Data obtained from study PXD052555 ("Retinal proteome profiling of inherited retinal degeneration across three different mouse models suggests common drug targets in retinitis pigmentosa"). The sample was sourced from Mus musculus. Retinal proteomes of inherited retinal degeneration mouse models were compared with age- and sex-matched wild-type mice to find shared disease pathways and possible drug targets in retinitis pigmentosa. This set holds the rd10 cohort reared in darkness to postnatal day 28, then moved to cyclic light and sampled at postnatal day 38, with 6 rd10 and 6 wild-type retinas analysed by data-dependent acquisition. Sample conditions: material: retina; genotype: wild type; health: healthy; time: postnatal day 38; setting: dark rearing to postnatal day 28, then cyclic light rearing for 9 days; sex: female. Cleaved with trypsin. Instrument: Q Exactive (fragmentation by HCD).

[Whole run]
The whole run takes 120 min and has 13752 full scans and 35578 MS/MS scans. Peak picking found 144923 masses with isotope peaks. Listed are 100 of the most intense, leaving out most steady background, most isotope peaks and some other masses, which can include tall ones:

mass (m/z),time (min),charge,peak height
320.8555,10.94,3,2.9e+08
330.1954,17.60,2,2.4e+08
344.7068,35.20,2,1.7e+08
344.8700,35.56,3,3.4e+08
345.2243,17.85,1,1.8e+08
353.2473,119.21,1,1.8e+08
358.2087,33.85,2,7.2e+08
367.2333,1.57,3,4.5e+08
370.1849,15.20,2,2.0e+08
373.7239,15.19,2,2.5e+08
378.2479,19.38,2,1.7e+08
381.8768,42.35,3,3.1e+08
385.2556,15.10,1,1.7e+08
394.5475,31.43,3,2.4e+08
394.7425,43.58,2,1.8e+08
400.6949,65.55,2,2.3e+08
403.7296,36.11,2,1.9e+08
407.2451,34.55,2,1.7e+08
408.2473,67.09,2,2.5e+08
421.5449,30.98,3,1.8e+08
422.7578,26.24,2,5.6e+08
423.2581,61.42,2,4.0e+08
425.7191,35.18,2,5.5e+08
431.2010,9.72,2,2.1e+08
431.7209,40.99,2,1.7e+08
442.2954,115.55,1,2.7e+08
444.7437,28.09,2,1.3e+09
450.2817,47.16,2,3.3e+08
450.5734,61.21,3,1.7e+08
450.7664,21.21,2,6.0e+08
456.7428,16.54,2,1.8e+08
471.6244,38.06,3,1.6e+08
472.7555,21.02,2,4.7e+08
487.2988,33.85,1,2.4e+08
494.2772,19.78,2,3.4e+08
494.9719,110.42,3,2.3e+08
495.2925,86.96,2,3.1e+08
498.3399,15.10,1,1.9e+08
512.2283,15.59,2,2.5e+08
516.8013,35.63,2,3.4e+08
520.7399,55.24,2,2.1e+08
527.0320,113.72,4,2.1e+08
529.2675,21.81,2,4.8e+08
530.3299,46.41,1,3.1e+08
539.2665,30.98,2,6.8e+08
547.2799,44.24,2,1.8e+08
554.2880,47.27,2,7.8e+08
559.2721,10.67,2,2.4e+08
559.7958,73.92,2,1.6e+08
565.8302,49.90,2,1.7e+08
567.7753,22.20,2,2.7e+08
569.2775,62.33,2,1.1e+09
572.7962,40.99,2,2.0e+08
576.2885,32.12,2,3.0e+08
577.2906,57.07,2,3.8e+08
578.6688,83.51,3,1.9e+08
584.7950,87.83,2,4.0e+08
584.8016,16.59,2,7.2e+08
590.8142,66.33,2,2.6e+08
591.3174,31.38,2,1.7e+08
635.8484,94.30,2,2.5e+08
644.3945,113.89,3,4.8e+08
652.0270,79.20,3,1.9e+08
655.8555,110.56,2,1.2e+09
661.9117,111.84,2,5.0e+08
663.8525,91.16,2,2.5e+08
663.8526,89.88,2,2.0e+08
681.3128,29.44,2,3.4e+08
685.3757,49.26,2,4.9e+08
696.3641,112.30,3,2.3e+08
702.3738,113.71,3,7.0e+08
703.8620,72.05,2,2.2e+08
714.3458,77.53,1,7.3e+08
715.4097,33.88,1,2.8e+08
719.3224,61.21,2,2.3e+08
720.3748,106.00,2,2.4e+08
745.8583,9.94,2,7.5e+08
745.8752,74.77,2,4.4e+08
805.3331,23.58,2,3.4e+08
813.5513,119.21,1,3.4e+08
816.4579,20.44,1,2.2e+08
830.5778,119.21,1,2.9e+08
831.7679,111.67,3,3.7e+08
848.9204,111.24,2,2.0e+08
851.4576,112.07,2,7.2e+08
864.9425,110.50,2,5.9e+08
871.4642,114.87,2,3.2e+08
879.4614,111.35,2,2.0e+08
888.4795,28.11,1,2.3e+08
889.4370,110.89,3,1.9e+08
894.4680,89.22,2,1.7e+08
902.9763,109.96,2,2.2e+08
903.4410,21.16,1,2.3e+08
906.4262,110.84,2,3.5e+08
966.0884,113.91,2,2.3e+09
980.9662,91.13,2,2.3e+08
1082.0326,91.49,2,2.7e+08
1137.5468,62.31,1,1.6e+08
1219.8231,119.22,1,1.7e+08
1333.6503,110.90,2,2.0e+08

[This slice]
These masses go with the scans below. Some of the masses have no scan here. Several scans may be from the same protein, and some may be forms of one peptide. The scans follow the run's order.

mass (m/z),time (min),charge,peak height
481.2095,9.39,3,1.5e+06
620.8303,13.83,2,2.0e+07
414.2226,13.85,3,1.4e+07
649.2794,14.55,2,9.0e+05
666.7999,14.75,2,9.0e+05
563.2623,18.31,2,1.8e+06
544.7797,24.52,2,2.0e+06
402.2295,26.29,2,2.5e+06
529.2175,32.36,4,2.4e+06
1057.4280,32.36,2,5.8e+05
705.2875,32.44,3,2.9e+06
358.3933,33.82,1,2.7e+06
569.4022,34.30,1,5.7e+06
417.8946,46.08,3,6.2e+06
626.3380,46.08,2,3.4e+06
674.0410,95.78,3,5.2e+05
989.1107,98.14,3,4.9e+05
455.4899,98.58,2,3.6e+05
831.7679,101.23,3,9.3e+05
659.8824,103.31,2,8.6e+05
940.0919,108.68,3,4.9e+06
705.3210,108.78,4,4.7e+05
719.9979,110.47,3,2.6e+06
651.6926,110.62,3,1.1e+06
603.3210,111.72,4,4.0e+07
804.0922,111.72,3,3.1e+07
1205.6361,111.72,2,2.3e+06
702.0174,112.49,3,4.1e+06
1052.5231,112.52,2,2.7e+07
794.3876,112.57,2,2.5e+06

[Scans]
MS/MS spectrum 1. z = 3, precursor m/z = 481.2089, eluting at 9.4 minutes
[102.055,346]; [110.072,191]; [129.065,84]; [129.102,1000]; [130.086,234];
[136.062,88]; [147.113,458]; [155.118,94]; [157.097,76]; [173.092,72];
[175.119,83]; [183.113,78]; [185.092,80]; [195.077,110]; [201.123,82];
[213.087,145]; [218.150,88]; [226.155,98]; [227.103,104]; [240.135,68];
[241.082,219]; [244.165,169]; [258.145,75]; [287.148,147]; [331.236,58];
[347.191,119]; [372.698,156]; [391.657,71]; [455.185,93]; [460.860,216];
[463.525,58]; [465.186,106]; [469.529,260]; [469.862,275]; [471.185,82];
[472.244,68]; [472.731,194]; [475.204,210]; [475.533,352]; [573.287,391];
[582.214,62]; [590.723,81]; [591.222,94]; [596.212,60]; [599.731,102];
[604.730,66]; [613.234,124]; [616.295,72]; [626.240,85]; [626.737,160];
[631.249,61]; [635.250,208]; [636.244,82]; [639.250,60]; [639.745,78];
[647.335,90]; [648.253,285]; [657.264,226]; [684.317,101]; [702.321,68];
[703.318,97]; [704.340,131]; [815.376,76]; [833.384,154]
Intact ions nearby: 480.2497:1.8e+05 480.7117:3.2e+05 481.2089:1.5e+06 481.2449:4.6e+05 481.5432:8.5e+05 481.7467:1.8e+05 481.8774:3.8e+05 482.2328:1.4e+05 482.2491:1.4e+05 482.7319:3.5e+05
Suggested sequence: KAEGAGTEEEGTPK with a calcium ion in place of two protons (+37.947 Da) (unlocalised)
Estimated confidence: 40%
Protein: Brain acid soluble protein 1 (Basp1, Q91XV3), if the peptide is right
Fragment matches:
147.113,y1 +K
244.165,y2 +P
657.264,y13 2+
391.657,b8 2+
599.731,b12 2+
648.253,b13 2+ +P
129.102,y1-H2O
130.086,y1-NH3
226.155,y2-H2O
613.234,y12-NH3 2+
183.113,b2-NH3
635.250,b7-H2O
590.723,b12-H2O 2+
591.222,b12-NH3 2+
639.250,b13-H2O 2+
639.745,b13-NH3 2+
475.204,precursor-H2O 3+
475.533,precursor-NH3 3+
102.055,Imm-E

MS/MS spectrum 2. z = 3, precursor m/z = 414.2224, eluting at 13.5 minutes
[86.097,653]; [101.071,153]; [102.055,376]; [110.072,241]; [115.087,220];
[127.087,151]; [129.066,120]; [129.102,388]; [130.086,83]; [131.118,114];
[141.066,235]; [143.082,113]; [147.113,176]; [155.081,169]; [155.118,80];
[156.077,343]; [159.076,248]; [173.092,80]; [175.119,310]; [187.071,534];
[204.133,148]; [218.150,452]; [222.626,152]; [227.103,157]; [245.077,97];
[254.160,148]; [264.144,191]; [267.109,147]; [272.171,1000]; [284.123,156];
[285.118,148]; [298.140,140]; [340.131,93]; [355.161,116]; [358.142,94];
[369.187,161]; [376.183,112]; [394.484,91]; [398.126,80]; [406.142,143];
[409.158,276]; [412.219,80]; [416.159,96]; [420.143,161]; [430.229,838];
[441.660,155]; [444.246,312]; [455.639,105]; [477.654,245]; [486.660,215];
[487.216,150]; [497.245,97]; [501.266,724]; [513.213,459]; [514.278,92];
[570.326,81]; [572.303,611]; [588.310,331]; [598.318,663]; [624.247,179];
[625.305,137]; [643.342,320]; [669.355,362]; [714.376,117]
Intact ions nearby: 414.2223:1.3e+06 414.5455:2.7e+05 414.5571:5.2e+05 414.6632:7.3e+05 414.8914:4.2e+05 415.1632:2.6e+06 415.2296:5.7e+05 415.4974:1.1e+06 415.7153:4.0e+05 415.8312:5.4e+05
Suggested sequence: KTEAPAAAGPEAK
Estimated confidence: 99%
Protein: Brain acid soluble protein 1 (Basp1, Q91XV3)
Fragment matches:
147.113,y1 +K
218.150,y2 +A
444.246,y4 +PE
222.626,y4 2+
501.266,y5 +G
572.303,y6 +A
643.342,y7 +A
714.376,y8 +A
430.229,b4
264.144,b5 2+ +P
598.318,b6 +A
669.355,b7 +A
129.102,y1-H2O
130.086,y1-NH3
412.219,b4-H2O
570.326,a6
284.123,int GPE
298.140,int EAP
355.161,int AGPE
102.055,Imm-E

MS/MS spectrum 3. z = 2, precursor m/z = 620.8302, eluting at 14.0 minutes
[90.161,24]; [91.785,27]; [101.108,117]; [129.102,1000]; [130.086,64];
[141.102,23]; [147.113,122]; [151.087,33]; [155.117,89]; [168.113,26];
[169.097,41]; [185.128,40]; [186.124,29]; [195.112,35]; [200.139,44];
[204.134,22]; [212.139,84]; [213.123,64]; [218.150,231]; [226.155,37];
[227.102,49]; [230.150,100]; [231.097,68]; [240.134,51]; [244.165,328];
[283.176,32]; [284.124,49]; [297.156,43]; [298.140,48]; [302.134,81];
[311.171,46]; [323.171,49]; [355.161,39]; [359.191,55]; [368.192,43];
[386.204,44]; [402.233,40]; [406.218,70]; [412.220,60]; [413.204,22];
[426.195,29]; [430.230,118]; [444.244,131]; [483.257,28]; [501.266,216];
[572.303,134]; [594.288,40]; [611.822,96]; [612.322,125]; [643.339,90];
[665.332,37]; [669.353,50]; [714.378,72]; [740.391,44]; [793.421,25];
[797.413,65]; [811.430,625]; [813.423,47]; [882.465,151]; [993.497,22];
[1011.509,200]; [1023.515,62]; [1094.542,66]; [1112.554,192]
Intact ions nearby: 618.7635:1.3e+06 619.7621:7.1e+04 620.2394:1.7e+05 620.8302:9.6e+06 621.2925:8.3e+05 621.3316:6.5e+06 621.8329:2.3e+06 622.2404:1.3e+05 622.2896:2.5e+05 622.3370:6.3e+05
The same neutral mass as scan 2, at another charge and at about the same time. Shared peaks include that scan's b7, y1, y2, y4, y5, y6, y7 and y8.
Suggested sequence: KTEAPAAAGPEAK
Estimated confidence: 99%
Protein: Brain acid soluble protein 1 (Basp1, Q91XV3)
Fragment matches:
147.113,y1 +K
218.150,y2 +A
444.244,y4 +PE
501.266,y5 +G
572.303,y6 +A
643.339,y7 +A
714.378,y8 +A
811.430,y9 +P
406.218,y9 2+
882.465,y10 +A
1011.509,y11 +E
1112.554,y12 +T
230.150,b2 +KT
359.191,b3 +E
430.230,b4 +A
669.353,b7 +PAA
740.391,b8 +A
797.413,b9 +G
1023.515,b11 +PE
1094.542,b12 +A
129.102,y1-H2O
130.086,y1-NH3
200.139,y2-H2O
483.257,y5-H2O
793.421,y9-H2O
993.497,y11-H2O
212.139,b2-H2O
213.123,b2-NH3
412.220,b4-H2O
413.204,b4-NH3
101.108,a1
402.233,a4
611.822,precursor-H2O 2+
612.322,precursor-NH3 2+
141.102,int AP-CO
169.097,int AP
227.102,int PE
231.097,int TE
240.134,int APA
284.124,int GPE
297.156,int AAGP
298.140,int EAP
302.134,int TEA
311.171,int APAA
355.161,int AGPE
368.192,int PAAAG

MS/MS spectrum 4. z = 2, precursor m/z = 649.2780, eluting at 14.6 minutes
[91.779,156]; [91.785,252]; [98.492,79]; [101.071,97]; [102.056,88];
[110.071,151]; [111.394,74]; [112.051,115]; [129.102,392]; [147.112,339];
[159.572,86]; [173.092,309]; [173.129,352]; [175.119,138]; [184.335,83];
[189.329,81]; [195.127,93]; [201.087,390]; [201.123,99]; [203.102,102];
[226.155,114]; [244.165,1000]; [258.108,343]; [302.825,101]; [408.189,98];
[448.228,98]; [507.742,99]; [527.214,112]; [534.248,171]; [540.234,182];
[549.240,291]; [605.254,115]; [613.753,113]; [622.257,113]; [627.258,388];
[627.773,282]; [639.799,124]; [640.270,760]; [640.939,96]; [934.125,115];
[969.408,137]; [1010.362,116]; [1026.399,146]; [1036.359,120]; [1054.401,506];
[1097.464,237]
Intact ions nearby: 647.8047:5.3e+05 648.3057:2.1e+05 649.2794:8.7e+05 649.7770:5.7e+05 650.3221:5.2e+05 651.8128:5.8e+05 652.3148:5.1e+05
Suggested sequence: AEGAGTEEEGTPK and a sodium ion in place of a proton (+21.982 Da), position not fixed by the fragments
Estimated confidence: 90%
Protein: Brain acid soluble protein 1 (Basp1, Q91XV3)
Fragment matches:
147.112,y1 +K
244.165,y2 +P
969.408,y9
1097.464,y11 +GA
549.240,y11 2+
613.753,y12 2+ +E
201.087,b2 +AE
258.108,b3 +G
1054.401,b11
129.102,y1-H2O
226.155,y2-H2O
540.234,y11-H2O 2+
605.254,y12-NH3 2+
173.092,a2
1026.399,a11
640.270,precursor-H2O 2+
102.056,Imm-E

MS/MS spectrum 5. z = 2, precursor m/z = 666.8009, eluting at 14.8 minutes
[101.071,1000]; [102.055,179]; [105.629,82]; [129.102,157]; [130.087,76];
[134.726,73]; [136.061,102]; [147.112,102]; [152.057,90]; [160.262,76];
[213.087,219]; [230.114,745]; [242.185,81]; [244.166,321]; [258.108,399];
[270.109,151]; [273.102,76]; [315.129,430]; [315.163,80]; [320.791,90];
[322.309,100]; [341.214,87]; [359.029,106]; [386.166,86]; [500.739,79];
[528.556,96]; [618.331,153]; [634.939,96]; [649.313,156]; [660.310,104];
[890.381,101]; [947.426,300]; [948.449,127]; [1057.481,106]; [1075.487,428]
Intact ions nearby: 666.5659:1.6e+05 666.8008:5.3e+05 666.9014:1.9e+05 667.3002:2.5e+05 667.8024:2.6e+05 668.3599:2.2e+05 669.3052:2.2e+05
Suggested sequence: [Carbamidomethyl]-AEGAGTEEEGTPK
Estimated confidence: 50%
Other possibilities: AE[Carbamidomethyl]GAGTEEEGTPK - 20%
These differ only in where the modification sits.
Protein: Brain acid soluble protein 1 (Basp1, Q91XV3), if the peptide is right
Fragment matches (first sequence):
147.112,y1 +K
244.166,y2 +P
947.426,y9
1075.487,y11 +GA
258.108,b2 +[Carbamidomethyl]-AE
315.129,b3 +G
386.166,b4 +A
129.102,y1-H2O
130.087,y1-NH3
1057.481,y11-H2O
101.071,a1
230.114,a2
102.055,Imm-E

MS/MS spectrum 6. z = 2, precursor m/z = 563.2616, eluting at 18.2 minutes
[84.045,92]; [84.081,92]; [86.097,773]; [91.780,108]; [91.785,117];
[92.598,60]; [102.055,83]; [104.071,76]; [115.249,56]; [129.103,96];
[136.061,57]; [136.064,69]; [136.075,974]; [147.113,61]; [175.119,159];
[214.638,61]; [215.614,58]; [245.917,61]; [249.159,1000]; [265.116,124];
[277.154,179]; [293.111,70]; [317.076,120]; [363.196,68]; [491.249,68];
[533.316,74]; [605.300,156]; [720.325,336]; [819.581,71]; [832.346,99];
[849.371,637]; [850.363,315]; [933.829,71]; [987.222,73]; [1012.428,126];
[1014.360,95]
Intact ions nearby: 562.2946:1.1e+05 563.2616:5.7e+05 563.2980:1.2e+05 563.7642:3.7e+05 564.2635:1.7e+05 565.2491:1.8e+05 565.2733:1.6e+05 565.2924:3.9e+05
Suggested sequence: LYEDNQTSR
Estimated confidence: 99%
Protein: Guanine nucleotide-binding protein G(z) subunit alpha (Gnaz, O70443)
Fragment matches:
175.119,y1 +R
363.196,y3 +TS
491.249,y4 +Q
605.300,y5 +N
720.325,y6 +D
849.371,y7 +E
1012.428,y8 +Y
277.154,b2 +LY
832.346,y7-NH3
249.159,a2
265.116,int YE-CO
293.111,int YE
84.045,Imm-E-H2O
86.097,Imm-L/I
102.055,Imm-E
136.075,Imm-Y

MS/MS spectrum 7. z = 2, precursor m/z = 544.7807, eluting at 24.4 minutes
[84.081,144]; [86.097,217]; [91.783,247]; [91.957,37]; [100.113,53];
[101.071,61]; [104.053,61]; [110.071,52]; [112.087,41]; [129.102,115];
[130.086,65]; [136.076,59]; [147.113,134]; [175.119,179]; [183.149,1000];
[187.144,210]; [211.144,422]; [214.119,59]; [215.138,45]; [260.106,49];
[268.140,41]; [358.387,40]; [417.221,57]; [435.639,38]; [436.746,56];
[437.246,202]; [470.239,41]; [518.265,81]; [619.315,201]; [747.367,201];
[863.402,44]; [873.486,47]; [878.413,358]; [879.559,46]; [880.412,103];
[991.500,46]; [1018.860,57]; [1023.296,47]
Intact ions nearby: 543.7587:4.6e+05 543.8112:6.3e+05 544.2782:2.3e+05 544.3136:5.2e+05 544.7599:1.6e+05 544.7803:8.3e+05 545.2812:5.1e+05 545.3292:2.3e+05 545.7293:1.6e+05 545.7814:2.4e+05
Suggested sequence: PIMQTTGNAR
Estimated confidence: 99%
Protein: Neutral cholesterol ester hydrolase 1 (Nceh1, Q8BLF1)
Fragment matches:
175.119,y1 +R
417.221,y4 +GNA
518.265,y5 +T
619.315,y6 +T
747.367,y7 +Q
878.413,y8 +M
991.500,y9 +I
211.144,b2 +PI
470.239,b4 +MQ
183.149,a2
260.106,int MQ
86.097,Imm-L/I
101.071,Imm-Q
104.053,Imm-M
112.087,Imm-R-NH3

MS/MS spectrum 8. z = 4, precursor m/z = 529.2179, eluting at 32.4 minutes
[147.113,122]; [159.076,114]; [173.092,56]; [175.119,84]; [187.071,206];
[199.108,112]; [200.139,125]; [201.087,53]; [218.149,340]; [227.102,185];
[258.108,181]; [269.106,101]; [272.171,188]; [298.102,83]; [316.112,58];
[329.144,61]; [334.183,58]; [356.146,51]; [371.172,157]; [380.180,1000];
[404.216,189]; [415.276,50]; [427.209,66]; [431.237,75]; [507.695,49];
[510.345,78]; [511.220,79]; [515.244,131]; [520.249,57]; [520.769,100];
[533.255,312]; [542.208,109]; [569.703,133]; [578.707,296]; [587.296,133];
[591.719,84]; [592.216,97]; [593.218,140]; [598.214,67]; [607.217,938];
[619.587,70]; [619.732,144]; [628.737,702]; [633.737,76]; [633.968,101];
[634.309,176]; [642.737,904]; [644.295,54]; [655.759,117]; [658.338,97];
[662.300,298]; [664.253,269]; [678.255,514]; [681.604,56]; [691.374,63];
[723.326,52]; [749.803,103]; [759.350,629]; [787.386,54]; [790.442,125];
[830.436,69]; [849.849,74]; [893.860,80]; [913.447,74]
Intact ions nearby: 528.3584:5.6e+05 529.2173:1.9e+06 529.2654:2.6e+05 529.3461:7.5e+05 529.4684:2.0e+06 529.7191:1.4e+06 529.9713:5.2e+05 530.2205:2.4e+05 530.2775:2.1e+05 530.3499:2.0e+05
Suggested sequence: AGEASAESTGAADGAAPEEGEAK with a calcium ion in place of two protons (+37.947 Da); the site is not settled
Estimated confidence: 90%
Protein: Brain acid soluble protein 1 (Basp1, Q91XV3)
Fragment matches:
147.113,y1 +K
218.149,y2 +A
404.216,y4 +GE
533.255,y5 +E
662.300,y6 +E
759.350,y7 +P
380.180,y7 2+
655.759,y14 2+
749.803,y16 2+ +ST
849.849,y18 2+ +AE
258.108,b3 +AGE
329.144,b4 +A
200.139,y2-H2O
515.244,y5-H2O
644.295,y6-H2O
371.172,y7-H2O 2+
298.102,int EEG-H2O
316.112,int EEG
356.146,int PEE
542.208,int PEEGE

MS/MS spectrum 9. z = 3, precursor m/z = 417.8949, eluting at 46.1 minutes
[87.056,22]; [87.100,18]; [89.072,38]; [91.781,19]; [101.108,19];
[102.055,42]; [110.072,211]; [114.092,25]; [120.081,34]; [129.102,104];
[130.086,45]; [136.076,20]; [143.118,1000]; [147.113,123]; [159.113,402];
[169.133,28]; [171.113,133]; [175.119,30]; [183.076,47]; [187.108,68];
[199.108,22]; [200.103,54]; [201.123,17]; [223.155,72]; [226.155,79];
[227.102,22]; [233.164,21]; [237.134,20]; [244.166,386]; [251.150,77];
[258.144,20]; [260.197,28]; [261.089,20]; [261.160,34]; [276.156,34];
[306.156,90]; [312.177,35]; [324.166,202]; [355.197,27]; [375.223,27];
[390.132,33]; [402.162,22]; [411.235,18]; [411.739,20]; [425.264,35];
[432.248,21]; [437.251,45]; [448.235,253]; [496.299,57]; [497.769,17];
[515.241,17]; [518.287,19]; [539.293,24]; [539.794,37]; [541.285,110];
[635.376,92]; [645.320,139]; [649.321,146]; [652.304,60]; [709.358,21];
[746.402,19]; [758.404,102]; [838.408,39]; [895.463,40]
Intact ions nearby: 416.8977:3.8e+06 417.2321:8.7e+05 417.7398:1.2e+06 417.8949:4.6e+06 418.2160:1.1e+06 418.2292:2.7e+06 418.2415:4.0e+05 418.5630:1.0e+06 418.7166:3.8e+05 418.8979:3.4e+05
Suggested sequence: GISVHISNAEPK
Estimated confidence: 99%
Protein: TAR DNA-binding protein 43 (Tardbp, Q921F2)
Fragment matches:
147.113,y1 +K
244.166,y2 +P
187.108,y3 2+ +E
645.320,y6 +SNA
758.404,y7 +I
895.463,y8 +H
448.235,y8 2+
497.769,y9 2+ +V
541.285,y10 2+ +S
171.113,b2 +GI
258.144,b3 +S
129.102,y1-H2O
130.086,y1-NH3
226.155,y2-H2O
355.197,y3-H2O
143.118,a2
199.108,int EP-CO
201.123,int IS
223.155,int HI-CO
227.102,int EP
237.134,int VH
251.150,int HI
306.156,int SVH-H2O
324.166,int SVH
402.162,int SNAE
437.251,int ISVH
87.056,Imm-N
101.108,Imm-K
102.055,Imm-E
110.072,Imm-H

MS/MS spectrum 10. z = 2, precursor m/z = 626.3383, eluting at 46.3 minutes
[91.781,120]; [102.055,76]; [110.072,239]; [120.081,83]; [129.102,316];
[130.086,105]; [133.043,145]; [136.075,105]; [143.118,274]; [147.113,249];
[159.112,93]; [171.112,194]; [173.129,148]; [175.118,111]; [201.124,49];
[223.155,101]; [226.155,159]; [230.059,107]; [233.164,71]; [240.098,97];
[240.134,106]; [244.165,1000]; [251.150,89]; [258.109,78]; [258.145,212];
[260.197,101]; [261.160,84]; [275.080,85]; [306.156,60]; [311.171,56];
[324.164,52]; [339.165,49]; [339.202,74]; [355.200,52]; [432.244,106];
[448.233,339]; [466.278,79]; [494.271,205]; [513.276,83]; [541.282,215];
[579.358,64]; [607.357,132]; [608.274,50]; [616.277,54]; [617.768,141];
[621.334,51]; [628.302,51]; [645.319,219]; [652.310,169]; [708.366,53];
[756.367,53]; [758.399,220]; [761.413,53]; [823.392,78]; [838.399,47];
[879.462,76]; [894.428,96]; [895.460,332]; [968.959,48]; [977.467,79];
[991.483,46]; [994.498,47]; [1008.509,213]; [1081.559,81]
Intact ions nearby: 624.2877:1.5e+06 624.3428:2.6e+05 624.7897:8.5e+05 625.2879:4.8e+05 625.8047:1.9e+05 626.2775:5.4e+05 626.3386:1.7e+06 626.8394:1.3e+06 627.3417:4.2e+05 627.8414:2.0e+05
The same neutral mass as scan 9, at another charge and at about the same time. The peaks in common include that scan's b3, y1, y2, y6, y7, y8, y8 2+ and y10 2+.
Suggested sequence: GISVHISNAEPK
Estimated confidence: 99%
Protein: TAR DNA-binding protein 43 (Tardbp, Q921F2)
Fragment matches:
147.113,y1 +K
244.165,y2 +P
645.319,y6
758.399,y7 +I
895.460,y8 +H
448.233,y8 2+
1081.559,y10 +SV
541.282,y10 2+
171.112,b2 +GI
258.145,b3 +S
494.271,b5 +VH
607.357,b6 +I
879.462,b9 +SNA
1008.509,b10 +E
129.102,y1-H2O
130.086,y1-NH3
226.155,y2-H2O
355.200,y3-H2O
240.134,b3-H2O
339.202,b4-H2O
991.483,b10-NH3
143.118,a2
466.278,a5
579.358,a6
173.129,int IS-CO
201.124,int IS
223.155,int HI-CO
251.150,int HI
306.156,int SVH-H2O
324.164,int SVH
102.055,Imm-E
110.072,Imm-H

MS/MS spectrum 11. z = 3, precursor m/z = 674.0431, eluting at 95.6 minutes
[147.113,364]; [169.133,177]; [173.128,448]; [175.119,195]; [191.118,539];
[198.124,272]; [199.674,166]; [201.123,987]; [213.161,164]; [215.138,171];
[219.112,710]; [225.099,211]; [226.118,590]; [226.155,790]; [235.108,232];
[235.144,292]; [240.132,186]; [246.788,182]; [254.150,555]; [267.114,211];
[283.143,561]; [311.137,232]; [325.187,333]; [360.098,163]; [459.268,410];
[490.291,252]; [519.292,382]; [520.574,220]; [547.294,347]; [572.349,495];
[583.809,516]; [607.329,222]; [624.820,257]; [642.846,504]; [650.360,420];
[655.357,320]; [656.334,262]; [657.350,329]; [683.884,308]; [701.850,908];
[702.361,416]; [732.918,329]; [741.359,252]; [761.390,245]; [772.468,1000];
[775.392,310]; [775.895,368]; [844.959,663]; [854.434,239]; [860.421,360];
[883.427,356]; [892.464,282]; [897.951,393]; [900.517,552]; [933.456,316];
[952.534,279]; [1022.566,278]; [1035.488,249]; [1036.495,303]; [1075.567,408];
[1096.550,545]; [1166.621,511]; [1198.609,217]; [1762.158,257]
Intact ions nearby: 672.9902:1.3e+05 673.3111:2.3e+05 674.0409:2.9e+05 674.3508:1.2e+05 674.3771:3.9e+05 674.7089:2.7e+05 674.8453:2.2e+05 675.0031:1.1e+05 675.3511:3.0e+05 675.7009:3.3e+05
Suggested sequence: AFLSHVISQHQSLLGNIR
Estimated confidence: 99%
Protein: ATP synthase F(1) complex subunit alpha, mitochondrial (Atp5f1a, Q03265)
Fragment matches:
175.119,y1 +R
459.268,y4 +GNI
572.349,y5 +L
772.468,y7 +SL
900.517,y8 +Q
519.292,y9 2+ +H
732.918,y13 2+
844.959,y15 2+ +SH
650.360,y17 3+ +FL
219.112,b2 +AF
655.357,b6
624.820,b11 2+
191.118,a2

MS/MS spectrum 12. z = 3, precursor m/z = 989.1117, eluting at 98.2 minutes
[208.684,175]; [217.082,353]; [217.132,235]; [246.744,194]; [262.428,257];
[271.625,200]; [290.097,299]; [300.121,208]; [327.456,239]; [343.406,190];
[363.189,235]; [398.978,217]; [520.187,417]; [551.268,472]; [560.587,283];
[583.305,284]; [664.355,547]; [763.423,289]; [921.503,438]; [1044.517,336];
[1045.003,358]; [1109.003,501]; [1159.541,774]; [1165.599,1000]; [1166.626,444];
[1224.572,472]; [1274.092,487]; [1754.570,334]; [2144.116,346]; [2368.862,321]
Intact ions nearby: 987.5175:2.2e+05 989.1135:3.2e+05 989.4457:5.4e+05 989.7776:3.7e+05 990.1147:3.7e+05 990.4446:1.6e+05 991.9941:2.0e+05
Suggested sequence: SDSETQTENSDREFSSPFSAVISTSEK
Estimated confidence: 90%
Protein: Inositol polyphosphate 1-phosphatase (Inpp1, P49442)
Fragment matches:
363.189,y3 +SEK
551.268,y5 +ST
664.355,y6 +I
763.423,y7 +V
921.503,y9 +SA
1165.599,y11 +PF
583.305,y11 2+
1044.517,y19 2+
1109.003,y20 2+ +E
1159.541,y21 2+ +T
1274.092,y23 2+ +TQ
290.097,b3 +SDS
520.187,b5 +ET
217.082,int SE

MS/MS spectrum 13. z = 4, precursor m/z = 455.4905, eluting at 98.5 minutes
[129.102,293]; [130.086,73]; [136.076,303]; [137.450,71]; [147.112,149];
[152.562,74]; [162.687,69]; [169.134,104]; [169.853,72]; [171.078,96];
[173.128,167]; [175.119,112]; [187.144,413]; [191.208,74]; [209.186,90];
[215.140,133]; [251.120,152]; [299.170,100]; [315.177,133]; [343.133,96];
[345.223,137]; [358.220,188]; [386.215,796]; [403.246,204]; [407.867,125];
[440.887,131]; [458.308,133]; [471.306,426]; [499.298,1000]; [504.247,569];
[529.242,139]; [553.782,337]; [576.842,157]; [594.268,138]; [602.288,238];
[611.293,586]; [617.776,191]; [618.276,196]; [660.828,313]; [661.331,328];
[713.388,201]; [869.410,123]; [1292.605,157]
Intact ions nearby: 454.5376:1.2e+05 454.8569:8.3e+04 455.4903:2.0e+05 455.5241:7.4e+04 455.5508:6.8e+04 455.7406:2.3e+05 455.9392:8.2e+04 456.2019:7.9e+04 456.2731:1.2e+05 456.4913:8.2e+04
Suggested sequence: RTGAIVDVPVGEELLGR with a calcium ion in place of two protons (+37.947 Da) (unlocalised)
Estimated confidence: 90%
Protein: ATP synthase F(1) complex subunit alpha, mitochondrial (Atp5f1a, Q03265)
Fragment matches:
175.119,y1 +R
345.223,y3 +LG
458.308,y4 +L
504.247,y9 2+
553.782,y10 2+ +V
611.293,y11 2+ +D
660.828,y12 2+ +V
315.177,b3 +RTG
386.215,b4 +A
499.298,b5 +I
713.388,b7 +VD
602.288,y11-H2O 2+
358.220,a4
471.306,a5
661.331,y12 2+ 13C

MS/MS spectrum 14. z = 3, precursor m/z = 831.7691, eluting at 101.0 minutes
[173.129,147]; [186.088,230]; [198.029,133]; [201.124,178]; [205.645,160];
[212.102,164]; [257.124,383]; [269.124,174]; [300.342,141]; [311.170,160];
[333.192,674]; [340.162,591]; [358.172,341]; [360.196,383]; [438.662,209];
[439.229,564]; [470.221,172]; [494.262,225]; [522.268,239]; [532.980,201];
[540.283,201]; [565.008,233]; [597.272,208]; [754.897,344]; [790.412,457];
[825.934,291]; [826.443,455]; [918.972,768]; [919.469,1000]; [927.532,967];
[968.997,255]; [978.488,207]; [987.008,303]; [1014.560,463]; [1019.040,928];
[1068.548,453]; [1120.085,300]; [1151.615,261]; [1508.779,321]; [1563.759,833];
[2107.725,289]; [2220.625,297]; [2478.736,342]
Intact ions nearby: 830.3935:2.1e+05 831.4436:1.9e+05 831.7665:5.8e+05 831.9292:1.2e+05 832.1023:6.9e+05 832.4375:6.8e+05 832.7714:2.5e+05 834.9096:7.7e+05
Suggested sequence: AGQTVTVWAAGAGATHSPPSTLVWK
Estimated confidence: 90%
Protein: Lamin-B2 (Lmnb2, P21619)
Fragment matches:
333.192,y2 +WK
927.532,y8
1014.560,y9 +S
1151.615,y10 +H
1508.779,y15
754.897,y15 2+
790.412,y16 2+ +A
825.934,y17 2+ +A
918.972,y18 2+ +W
1019.040,y20 2+ +TV
257.124,b3 +AGQ
358.172,b4 +T
340.162,b4-H2O
439.229,b5-H2O
540.283,b6-H2O
173.129,int TV-CO
186.088,int GQ
201.124,int TV
826.443,y17 2+ 13C
919.469,y18 2+ 13C

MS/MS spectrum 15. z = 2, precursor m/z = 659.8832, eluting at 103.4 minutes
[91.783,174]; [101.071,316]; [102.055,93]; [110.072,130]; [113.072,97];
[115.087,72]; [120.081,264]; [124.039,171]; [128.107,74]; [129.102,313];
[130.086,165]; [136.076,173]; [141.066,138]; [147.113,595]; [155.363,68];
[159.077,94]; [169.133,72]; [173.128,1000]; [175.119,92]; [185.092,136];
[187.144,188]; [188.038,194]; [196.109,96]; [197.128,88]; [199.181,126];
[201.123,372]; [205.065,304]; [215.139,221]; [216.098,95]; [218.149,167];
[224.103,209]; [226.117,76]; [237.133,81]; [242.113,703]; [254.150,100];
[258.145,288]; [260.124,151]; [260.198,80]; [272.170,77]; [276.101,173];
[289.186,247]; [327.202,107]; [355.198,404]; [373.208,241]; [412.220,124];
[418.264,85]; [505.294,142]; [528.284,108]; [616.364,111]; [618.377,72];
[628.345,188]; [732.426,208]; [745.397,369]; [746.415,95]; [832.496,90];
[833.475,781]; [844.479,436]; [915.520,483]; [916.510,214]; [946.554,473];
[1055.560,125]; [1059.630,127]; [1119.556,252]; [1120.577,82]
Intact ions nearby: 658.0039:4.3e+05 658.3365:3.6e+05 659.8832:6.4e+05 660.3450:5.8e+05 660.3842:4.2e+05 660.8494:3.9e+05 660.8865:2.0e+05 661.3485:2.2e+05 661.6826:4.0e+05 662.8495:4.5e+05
Suggested sequence: GTTLITNLSSALK
Estimated confidence: 99%
Protein: Cytochrome P450 (Cyp2d22, Q9JKY7)
Fragment matches:
147.113,y1 +K
260.198,y2 +L
418.264,y4 +SA
505.294,y5 +S
618.377,y6 +L
732.426,y7 +N
833.475,y8 +T
946.554,y9 +I
1059.630,y10 +L
159.077,b2 +GT
260.124,b3 +T
373.208,b4 +L
129.102,y1-H2O
130.086,y1-NH3
141.066,b2-H2O
242.113,b3-H2O
355.198,b4-H2O
Probable second peptide in the scan: SLGM[Oxidation]AVEDLVAAK (2+, m/z 660.35): b2 201.123, y2 218.149, b3 258.145, y3 289.186, y6 616.364, y8 844.479, y9 915.520

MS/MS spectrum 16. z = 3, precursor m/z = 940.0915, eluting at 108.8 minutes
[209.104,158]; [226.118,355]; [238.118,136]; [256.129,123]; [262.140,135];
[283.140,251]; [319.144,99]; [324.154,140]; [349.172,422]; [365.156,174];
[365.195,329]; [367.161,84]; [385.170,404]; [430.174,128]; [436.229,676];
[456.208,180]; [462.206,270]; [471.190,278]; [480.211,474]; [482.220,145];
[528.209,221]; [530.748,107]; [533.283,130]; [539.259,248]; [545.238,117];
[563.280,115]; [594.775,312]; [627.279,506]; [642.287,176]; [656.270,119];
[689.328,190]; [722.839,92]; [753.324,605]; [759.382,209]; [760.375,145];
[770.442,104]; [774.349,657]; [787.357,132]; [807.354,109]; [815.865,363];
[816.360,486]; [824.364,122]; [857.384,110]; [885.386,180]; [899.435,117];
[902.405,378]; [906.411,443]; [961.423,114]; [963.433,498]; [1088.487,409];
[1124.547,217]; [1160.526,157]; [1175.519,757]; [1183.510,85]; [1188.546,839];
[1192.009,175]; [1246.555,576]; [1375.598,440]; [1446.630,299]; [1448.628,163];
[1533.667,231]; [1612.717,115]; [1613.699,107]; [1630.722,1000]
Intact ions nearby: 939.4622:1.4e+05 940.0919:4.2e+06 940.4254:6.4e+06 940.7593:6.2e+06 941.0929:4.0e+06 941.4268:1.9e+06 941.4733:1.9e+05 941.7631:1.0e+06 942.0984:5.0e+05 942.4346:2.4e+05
Suggested sequence: VQHAPPEM[Oxidation]GPQPSAEASWQFFMSDK
Estimated confidence: 90%
Protein: S-arrestin (Sag, P20443)
Fragment matches:
262.140,y2 +DK
349.172,y3 +S
480.211,y4 +M
627.279,y5 +F
774.349,y6 +F
902.405,y7 +Q
1088.487,y8 +W
1175.519,y9 +S
1246.555,y10 +A
1375.598,y11 +E
1446.630,y12 +A
1533.667,y13 +S
1630.722,y14 +P
815.865,y14 2+
1192.009,y21 2+
365.195,b3 +VQH
436.229,b4 +A
533.283,b5 +P
759.382,b7 +PE
906.411,b8 +M[Oxidation]
963.433,b9 +G
482.220,b9 2+
530.748,b10 2+ +P
1188.546,b11 +Q
594.775,b11 2+
462.206,y4-H2O
885.386,y7-NH3
1612.717,y14-H2O
1613.699,y14-NH3
807.354,y14-NH3 2+
1183.510,y21-NH3 2+
899.435,b9-CH4SO
1124.547,b11-CH4SO
857.384,b17-NH3 2+
209.104,int HA
226.118,int PQ
238.118,int PSA-H2O
256.129,int PSA
283.140,int GPQ
324.154,int PPE
385.170,int PSAE
430.174,int M[Oxidation]GPQ
456.208,int PSAEA
471.190,int PPEM[Oxidation]
528.209,int PPEM[Oxidation]G
656.270,int PEM[Oxidation]GPQ
816.360,y14 2+ 13C

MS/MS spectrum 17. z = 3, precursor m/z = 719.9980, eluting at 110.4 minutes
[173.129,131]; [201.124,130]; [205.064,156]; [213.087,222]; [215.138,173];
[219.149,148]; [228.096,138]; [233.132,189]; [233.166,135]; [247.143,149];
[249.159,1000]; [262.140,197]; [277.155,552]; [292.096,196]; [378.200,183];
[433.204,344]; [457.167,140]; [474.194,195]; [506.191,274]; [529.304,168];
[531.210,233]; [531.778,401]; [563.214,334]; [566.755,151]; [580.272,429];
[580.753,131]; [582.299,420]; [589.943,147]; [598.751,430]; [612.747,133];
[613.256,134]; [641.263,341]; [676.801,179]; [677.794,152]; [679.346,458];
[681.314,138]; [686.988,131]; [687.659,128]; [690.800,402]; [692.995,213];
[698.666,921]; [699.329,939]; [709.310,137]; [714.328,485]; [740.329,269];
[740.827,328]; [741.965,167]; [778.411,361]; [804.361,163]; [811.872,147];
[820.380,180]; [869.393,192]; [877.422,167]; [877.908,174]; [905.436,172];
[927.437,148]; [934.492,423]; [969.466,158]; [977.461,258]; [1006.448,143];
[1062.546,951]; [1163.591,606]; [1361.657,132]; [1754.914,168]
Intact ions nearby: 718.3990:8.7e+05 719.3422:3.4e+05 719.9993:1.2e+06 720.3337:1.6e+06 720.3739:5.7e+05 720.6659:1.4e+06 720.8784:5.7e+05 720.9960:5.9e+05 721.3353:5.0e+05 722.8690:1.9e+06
Suggested sequence: GM[Oxidation]SLNLEPDNVGVVVFGNDK and a calcium ion in place of two protons (+37.947 Da), position not fixed by the fragments
Estimated confidence: 90%
Protein: ATP synthase F(1) complex subunit alpha, mitochondrial (Atp5f1a, Q03265)
Fragment matches:
262.140,y2 +DK
433.204,y4 +GN
580.272,y5 +F
679.346,y6 +V
778.411,y7 +V
934.492,y9 +GV
699.329,y13 2+
820.380,y15 2+ +LE
877.422,y16 2+ +N
977.461,y18 2+ +SL
205.064,b2 +GM[Oxidation]
292.096,b3 +S
690.800,y13-NH3 2+
811.872,y15-NH3 2+
228.096,b3-CH4SO
698.666,precursor-CH4SO 3+
714.328,precursor-NH3 3+

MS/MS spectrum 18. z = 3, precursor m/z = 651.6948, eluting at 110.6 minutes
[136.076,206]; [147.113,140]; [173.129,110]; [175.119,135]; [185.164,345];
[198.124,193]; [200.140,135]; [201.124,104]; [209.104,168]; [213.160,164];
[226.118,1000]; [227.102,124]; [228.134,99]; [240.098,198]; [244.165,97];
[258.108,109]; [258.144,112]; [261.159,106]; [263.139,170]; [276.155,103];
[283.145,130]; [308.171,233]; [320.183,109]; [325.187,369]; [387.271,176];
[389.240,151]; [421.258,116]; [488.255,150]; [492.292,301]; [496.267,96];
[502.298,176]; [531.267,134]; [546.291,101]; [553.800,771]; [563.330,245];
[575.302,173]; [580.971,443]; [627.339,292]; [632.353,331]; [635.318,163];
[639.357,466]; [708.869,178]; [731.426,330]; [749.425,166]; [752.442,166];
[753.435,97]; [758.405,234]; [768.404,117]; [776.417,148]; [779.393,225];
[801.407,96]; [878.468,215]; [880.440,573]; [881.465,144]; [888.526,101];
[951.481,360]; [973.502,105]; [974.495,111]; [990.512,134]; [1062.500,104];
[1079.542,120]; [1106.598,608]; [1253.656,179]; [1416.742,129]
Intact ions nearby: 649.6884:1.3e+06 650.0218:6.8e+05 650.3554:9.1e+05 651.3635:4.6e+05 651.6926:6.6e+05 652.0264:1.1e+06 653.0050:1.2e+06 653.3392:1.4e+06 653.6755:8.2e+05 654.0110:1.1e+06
Suggested sequence: LVPQVYFPEQIHDVIR
Estimated confidence: 90%
Protein: Neutral cholesterol ester hydrolase 1 (Nceh1, Q8BLF1)
Fragment matches:
175.119,y1 +R
387.271,y3 +VI
502.298,y4 +D
639.357,y5 +H
320.183,y5 2+
752.442,y6 +I
1106.598,y9 +PEQ
553.800,y9 2+
1253.656,y10 +F
627.339,y10 2+
1416.742,y11 +Y
708.869,y11 2+
758.405,y12 2+ +V
580.971,y14 3+ +PQ
213.160,b2 +LV
496.267,y8-H2O 2+
881.465,b15-NH3 2+
185.164,a2
325.187,int VPQ
488.255,int PQVY
635.318,int PQVYF
136.076,Imm-Y

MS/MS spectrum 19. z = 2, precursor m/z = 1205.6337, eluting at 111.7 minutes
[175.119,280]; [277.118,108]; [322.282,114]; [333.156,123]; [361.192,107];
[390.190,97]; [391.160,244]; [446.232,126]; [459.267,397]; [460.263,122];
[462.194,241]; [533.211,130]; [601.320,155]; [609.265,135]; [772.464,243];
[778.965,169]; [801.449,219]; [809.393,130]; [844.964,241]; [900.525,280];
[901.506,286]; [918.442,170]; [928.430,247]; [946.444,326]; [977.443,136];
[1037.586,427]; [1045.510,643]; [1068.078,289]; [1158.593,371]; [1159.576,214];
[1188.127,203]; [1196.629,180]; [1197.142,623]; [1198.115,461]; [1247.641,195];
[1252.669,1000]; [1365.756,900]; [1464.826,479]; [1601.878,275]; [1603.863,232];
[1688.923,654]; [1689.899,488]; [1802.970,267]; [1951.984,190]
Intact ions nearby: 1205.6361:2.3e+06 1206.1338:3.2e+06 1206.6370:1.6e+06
Relative to scan 11, this peptide measures about 390.15 Da heavier. Shared peaks include that scan's y1, y4, y7, y8 and y15 2+. Moved by the same mass: scan 11's b2 to 609.265 (b5 here), b6 to 1045.510 (b9 here).
Suggested sequence: FENAFLSHVISQHQSLLGNIR
Estimated confidence: 99%
Protein: ATP synthase F(1) complex subunit alpha, mitochondrial (Atp5f1a, Q03265)
Fragment matches:
175.119,y1 +R
459.267,y4 +GNI
772.464,y7 +SLL
900.525,y8 +Q
1037.586,y9 +H
1252.669,y11 +SQ
1365.756,y12 +I
1464.826,y13 +V
1601.878,y14 +H
801.449,y14 2+
1688.923,y15 +S
844.964,y15 2+
901.506,y16 2+ +L
277.118,b2 +FE
391.160,b3 +N
462.194,b4 +A
609.265,b5 +F
946.444,b8 +LSH
1045.510,b9 +V
1158.593,b10 +I
1951.984,b17
928.430,b8-H2O
918.442,a8
1196.629,precursor-H2O 2+
333.156,int NAF

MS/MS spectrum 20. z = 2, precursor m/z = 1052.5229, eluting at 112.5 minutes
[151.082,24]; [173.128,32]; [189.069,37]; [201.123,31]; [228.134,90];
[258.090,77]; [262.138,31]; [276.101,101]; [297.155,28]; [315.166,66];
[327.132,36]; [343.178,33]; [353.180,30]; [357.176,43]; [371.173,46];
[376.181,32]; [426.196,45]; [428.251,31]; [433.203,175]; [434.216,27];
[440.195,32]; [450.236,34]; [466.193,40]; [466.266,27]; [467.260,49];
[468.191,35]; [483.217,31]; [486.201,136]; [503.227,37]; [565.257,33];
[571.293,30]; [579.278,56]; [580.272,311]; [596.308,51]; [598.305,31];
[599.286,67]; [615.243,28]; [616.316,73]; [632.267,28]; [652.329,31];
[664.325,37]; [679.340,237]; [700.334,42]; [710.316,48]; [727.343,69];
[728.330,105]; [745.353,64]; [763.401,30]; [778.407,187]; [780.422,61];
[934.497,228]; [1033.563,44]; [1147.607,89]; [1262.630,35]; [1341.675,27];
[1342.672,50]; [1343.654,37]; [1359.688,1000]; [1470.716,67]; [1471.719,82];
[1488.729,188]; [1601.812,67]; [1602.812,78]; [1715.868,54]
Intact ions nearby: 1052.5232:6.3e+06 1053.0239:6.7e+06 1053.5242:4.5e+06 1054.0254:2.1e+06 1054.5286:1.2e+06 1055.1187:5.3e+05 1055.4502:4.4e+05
Relative to scan 17, this peptide measures about 53.94 Da lighter. Shared peaks include scan 17's y2, y4, y5, y6, y7 and y9.
Suggested sequence: GMSLNLEPDNVGVVVFGNDK
Estimated confidence: 99%
Protein: ATP synthase F(1) complex subunit alpha, mitochondrial (Atp5f1a, Q03265)
Fragment matches:
262.138,y2 +DK
376.181,y3 +N
433.203,y4 +G
580.272,y5 +F
679.340,y6 +V
778.407,y7 +V
934.497,y9 +GV
1033.563,y10 +V
1147.607,y11 +N
1262.630,y12 +D
1359.688,y13 +P
1488.729,y14 +E
1601.812,y15 +L
1715.868,y16 +N
189.069,b2 +GM
276.101,b3 +S
503.227,b5 +LN
616.316,b6 +L
745.353,b7 +E
1341.675,y13-H2O
1342.672,y13-NH3
1470.716,y14-H2O
258.090,b3-H2O
371.173,b4-H2O
486.201,b5-NH3
598.305,b6-H2O
599.286,b6-NH3
727.343,b7-H2O
728.330,b7-NH3
173.128,int SL-CO
201.123,int SL
228.134,int LN
297.155,int SLN-H2O
315.166,int SLN
327.132,int PDN
357.176,int NLE
426.196,int PDNV
428.251,int SLNL
483.217,int PDNVG
1471.719,y14-H2O 13C
1602.812,y15 13C

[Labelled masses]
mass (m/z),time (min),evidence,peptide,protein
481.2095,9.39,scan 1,KAEGAGTEEEGTPK + a calcium ion in place of two protons (+37.947 Da) (site open) (only a guess),"Basp1, if the peptide is right"
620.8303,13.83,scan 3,KTEAPAAAGPEAK,Basp1
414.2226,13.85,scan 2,KTEAPAAAGPEAK,Basp1
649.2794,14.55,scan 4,AEGAGTEEEGTPK with a sodium ion in place of a proton (+21.982 Da) (unlocalised),Basp1
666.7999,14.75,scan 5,[Carbamidomethyl]-AEGAGTEEEGTPK (only a guess),"Basp1, if the peptide is right"
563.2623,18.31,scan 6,LYEDNQTSR,Gnaz
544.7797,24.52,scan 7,PIMQTTGNAR,Nceh1
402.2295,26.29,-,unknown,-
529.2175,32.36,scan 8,AGEASAESTGAADGAAPEEGEAK with a calcium ion in place of two protons (+37.947 Da) (unlocalised),Basp1
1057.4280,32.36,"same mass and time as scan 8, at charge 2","AGEASAESTGAADGAAPEEGEAK, carrying a calcium ion in place of two protons (+37.947 Da) at an undetermined site",Basp1
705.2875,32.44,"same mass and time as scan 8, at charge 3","AGEASAESTGAADGAAPEEGEAK and a calcium ion in place of two protons (+37.947 Da), position not fixed by the fragments",Basp1
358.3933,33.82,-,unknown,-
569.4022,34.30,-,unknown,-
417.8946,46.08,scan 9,GISVHISNAEPK,Tardbp
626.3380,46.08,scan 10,GISVHISNAEPK,Tardbp
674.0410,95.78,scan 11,AFLSHVISQHQSLLGNIR,Atp5f1a
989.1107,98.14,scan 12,SDSETQTENSDREFSSPFSAVISTSEK,Inpp1
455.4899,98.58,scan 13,"RTGAIVDVPVGEELLGR plus a calcium ion in place of two protons (+37.947 Da), site not determined",Atp5f1a
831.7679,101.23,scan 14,AGQTVTVWAAGAGATHSPPSTLVWK,Lmnb2
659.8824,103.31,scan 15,GTTLITNLSSALK,Cyp2d22
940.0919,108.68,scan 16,VQHAPPEM[Oxidation]GPQPSAEASWQFFMSDK,Sag
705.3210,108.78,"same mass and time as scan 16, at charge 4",VQHAPPEM[Oxidation]GPQPSAEASWQFFMSDK,Sag
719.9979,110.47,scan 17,"GM[Oxidation]SLNLEPDNVGVVVFGNDK and a calcium ion in place of two protons (+37.947 Da), position not fixed by the fragments",Atp5f1a
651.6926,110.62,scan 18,LVPQVYFPEQIHDVIR,Nceh1
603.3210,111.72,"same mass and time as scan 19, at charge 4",FENAFLSHVISQHQSLLGNIR,Atp5f1a
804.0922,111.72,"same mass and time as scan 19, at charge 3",FENAFLSHVISQHQSLLGNIR,Atp5f1a
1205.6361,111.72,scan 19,FENAFLSHVISQHQSLLGNIR,Atp5f1a
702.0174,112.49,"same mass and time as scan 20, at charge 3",GMSLNLEPDNVGVVVFGNDK,Atp5f1a
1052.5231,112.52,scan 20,GMSLNLEPDNVGVVVFGNDK,Atp5f1a
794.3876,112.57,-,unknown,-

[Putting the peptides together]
- Scans 2, 3, 4 and 8: 3 peptides of Brain acid soluble protein 1 (Basp1, Q91XV3). These scans cover residues 26-38 and 124-159 of its 226 residues. Scans 1 and 5 may belong here too.
- Scans 7 and 18: 2 peptides of Neutral cholesterol ester hydrolase 1 (Nceh1, Q8BLF1). These scans cover residues 149-164 and 302-311 of its 408 residues.
- Scans 11, 13, 17, 19 and 20: 4 peptides of ATP synthase F(1) complex subunit alpha, mitochondrial (Atp5f1a, Q03265). These scans cover residues 104-123, 133-149 and 507-527 of its 553 residues.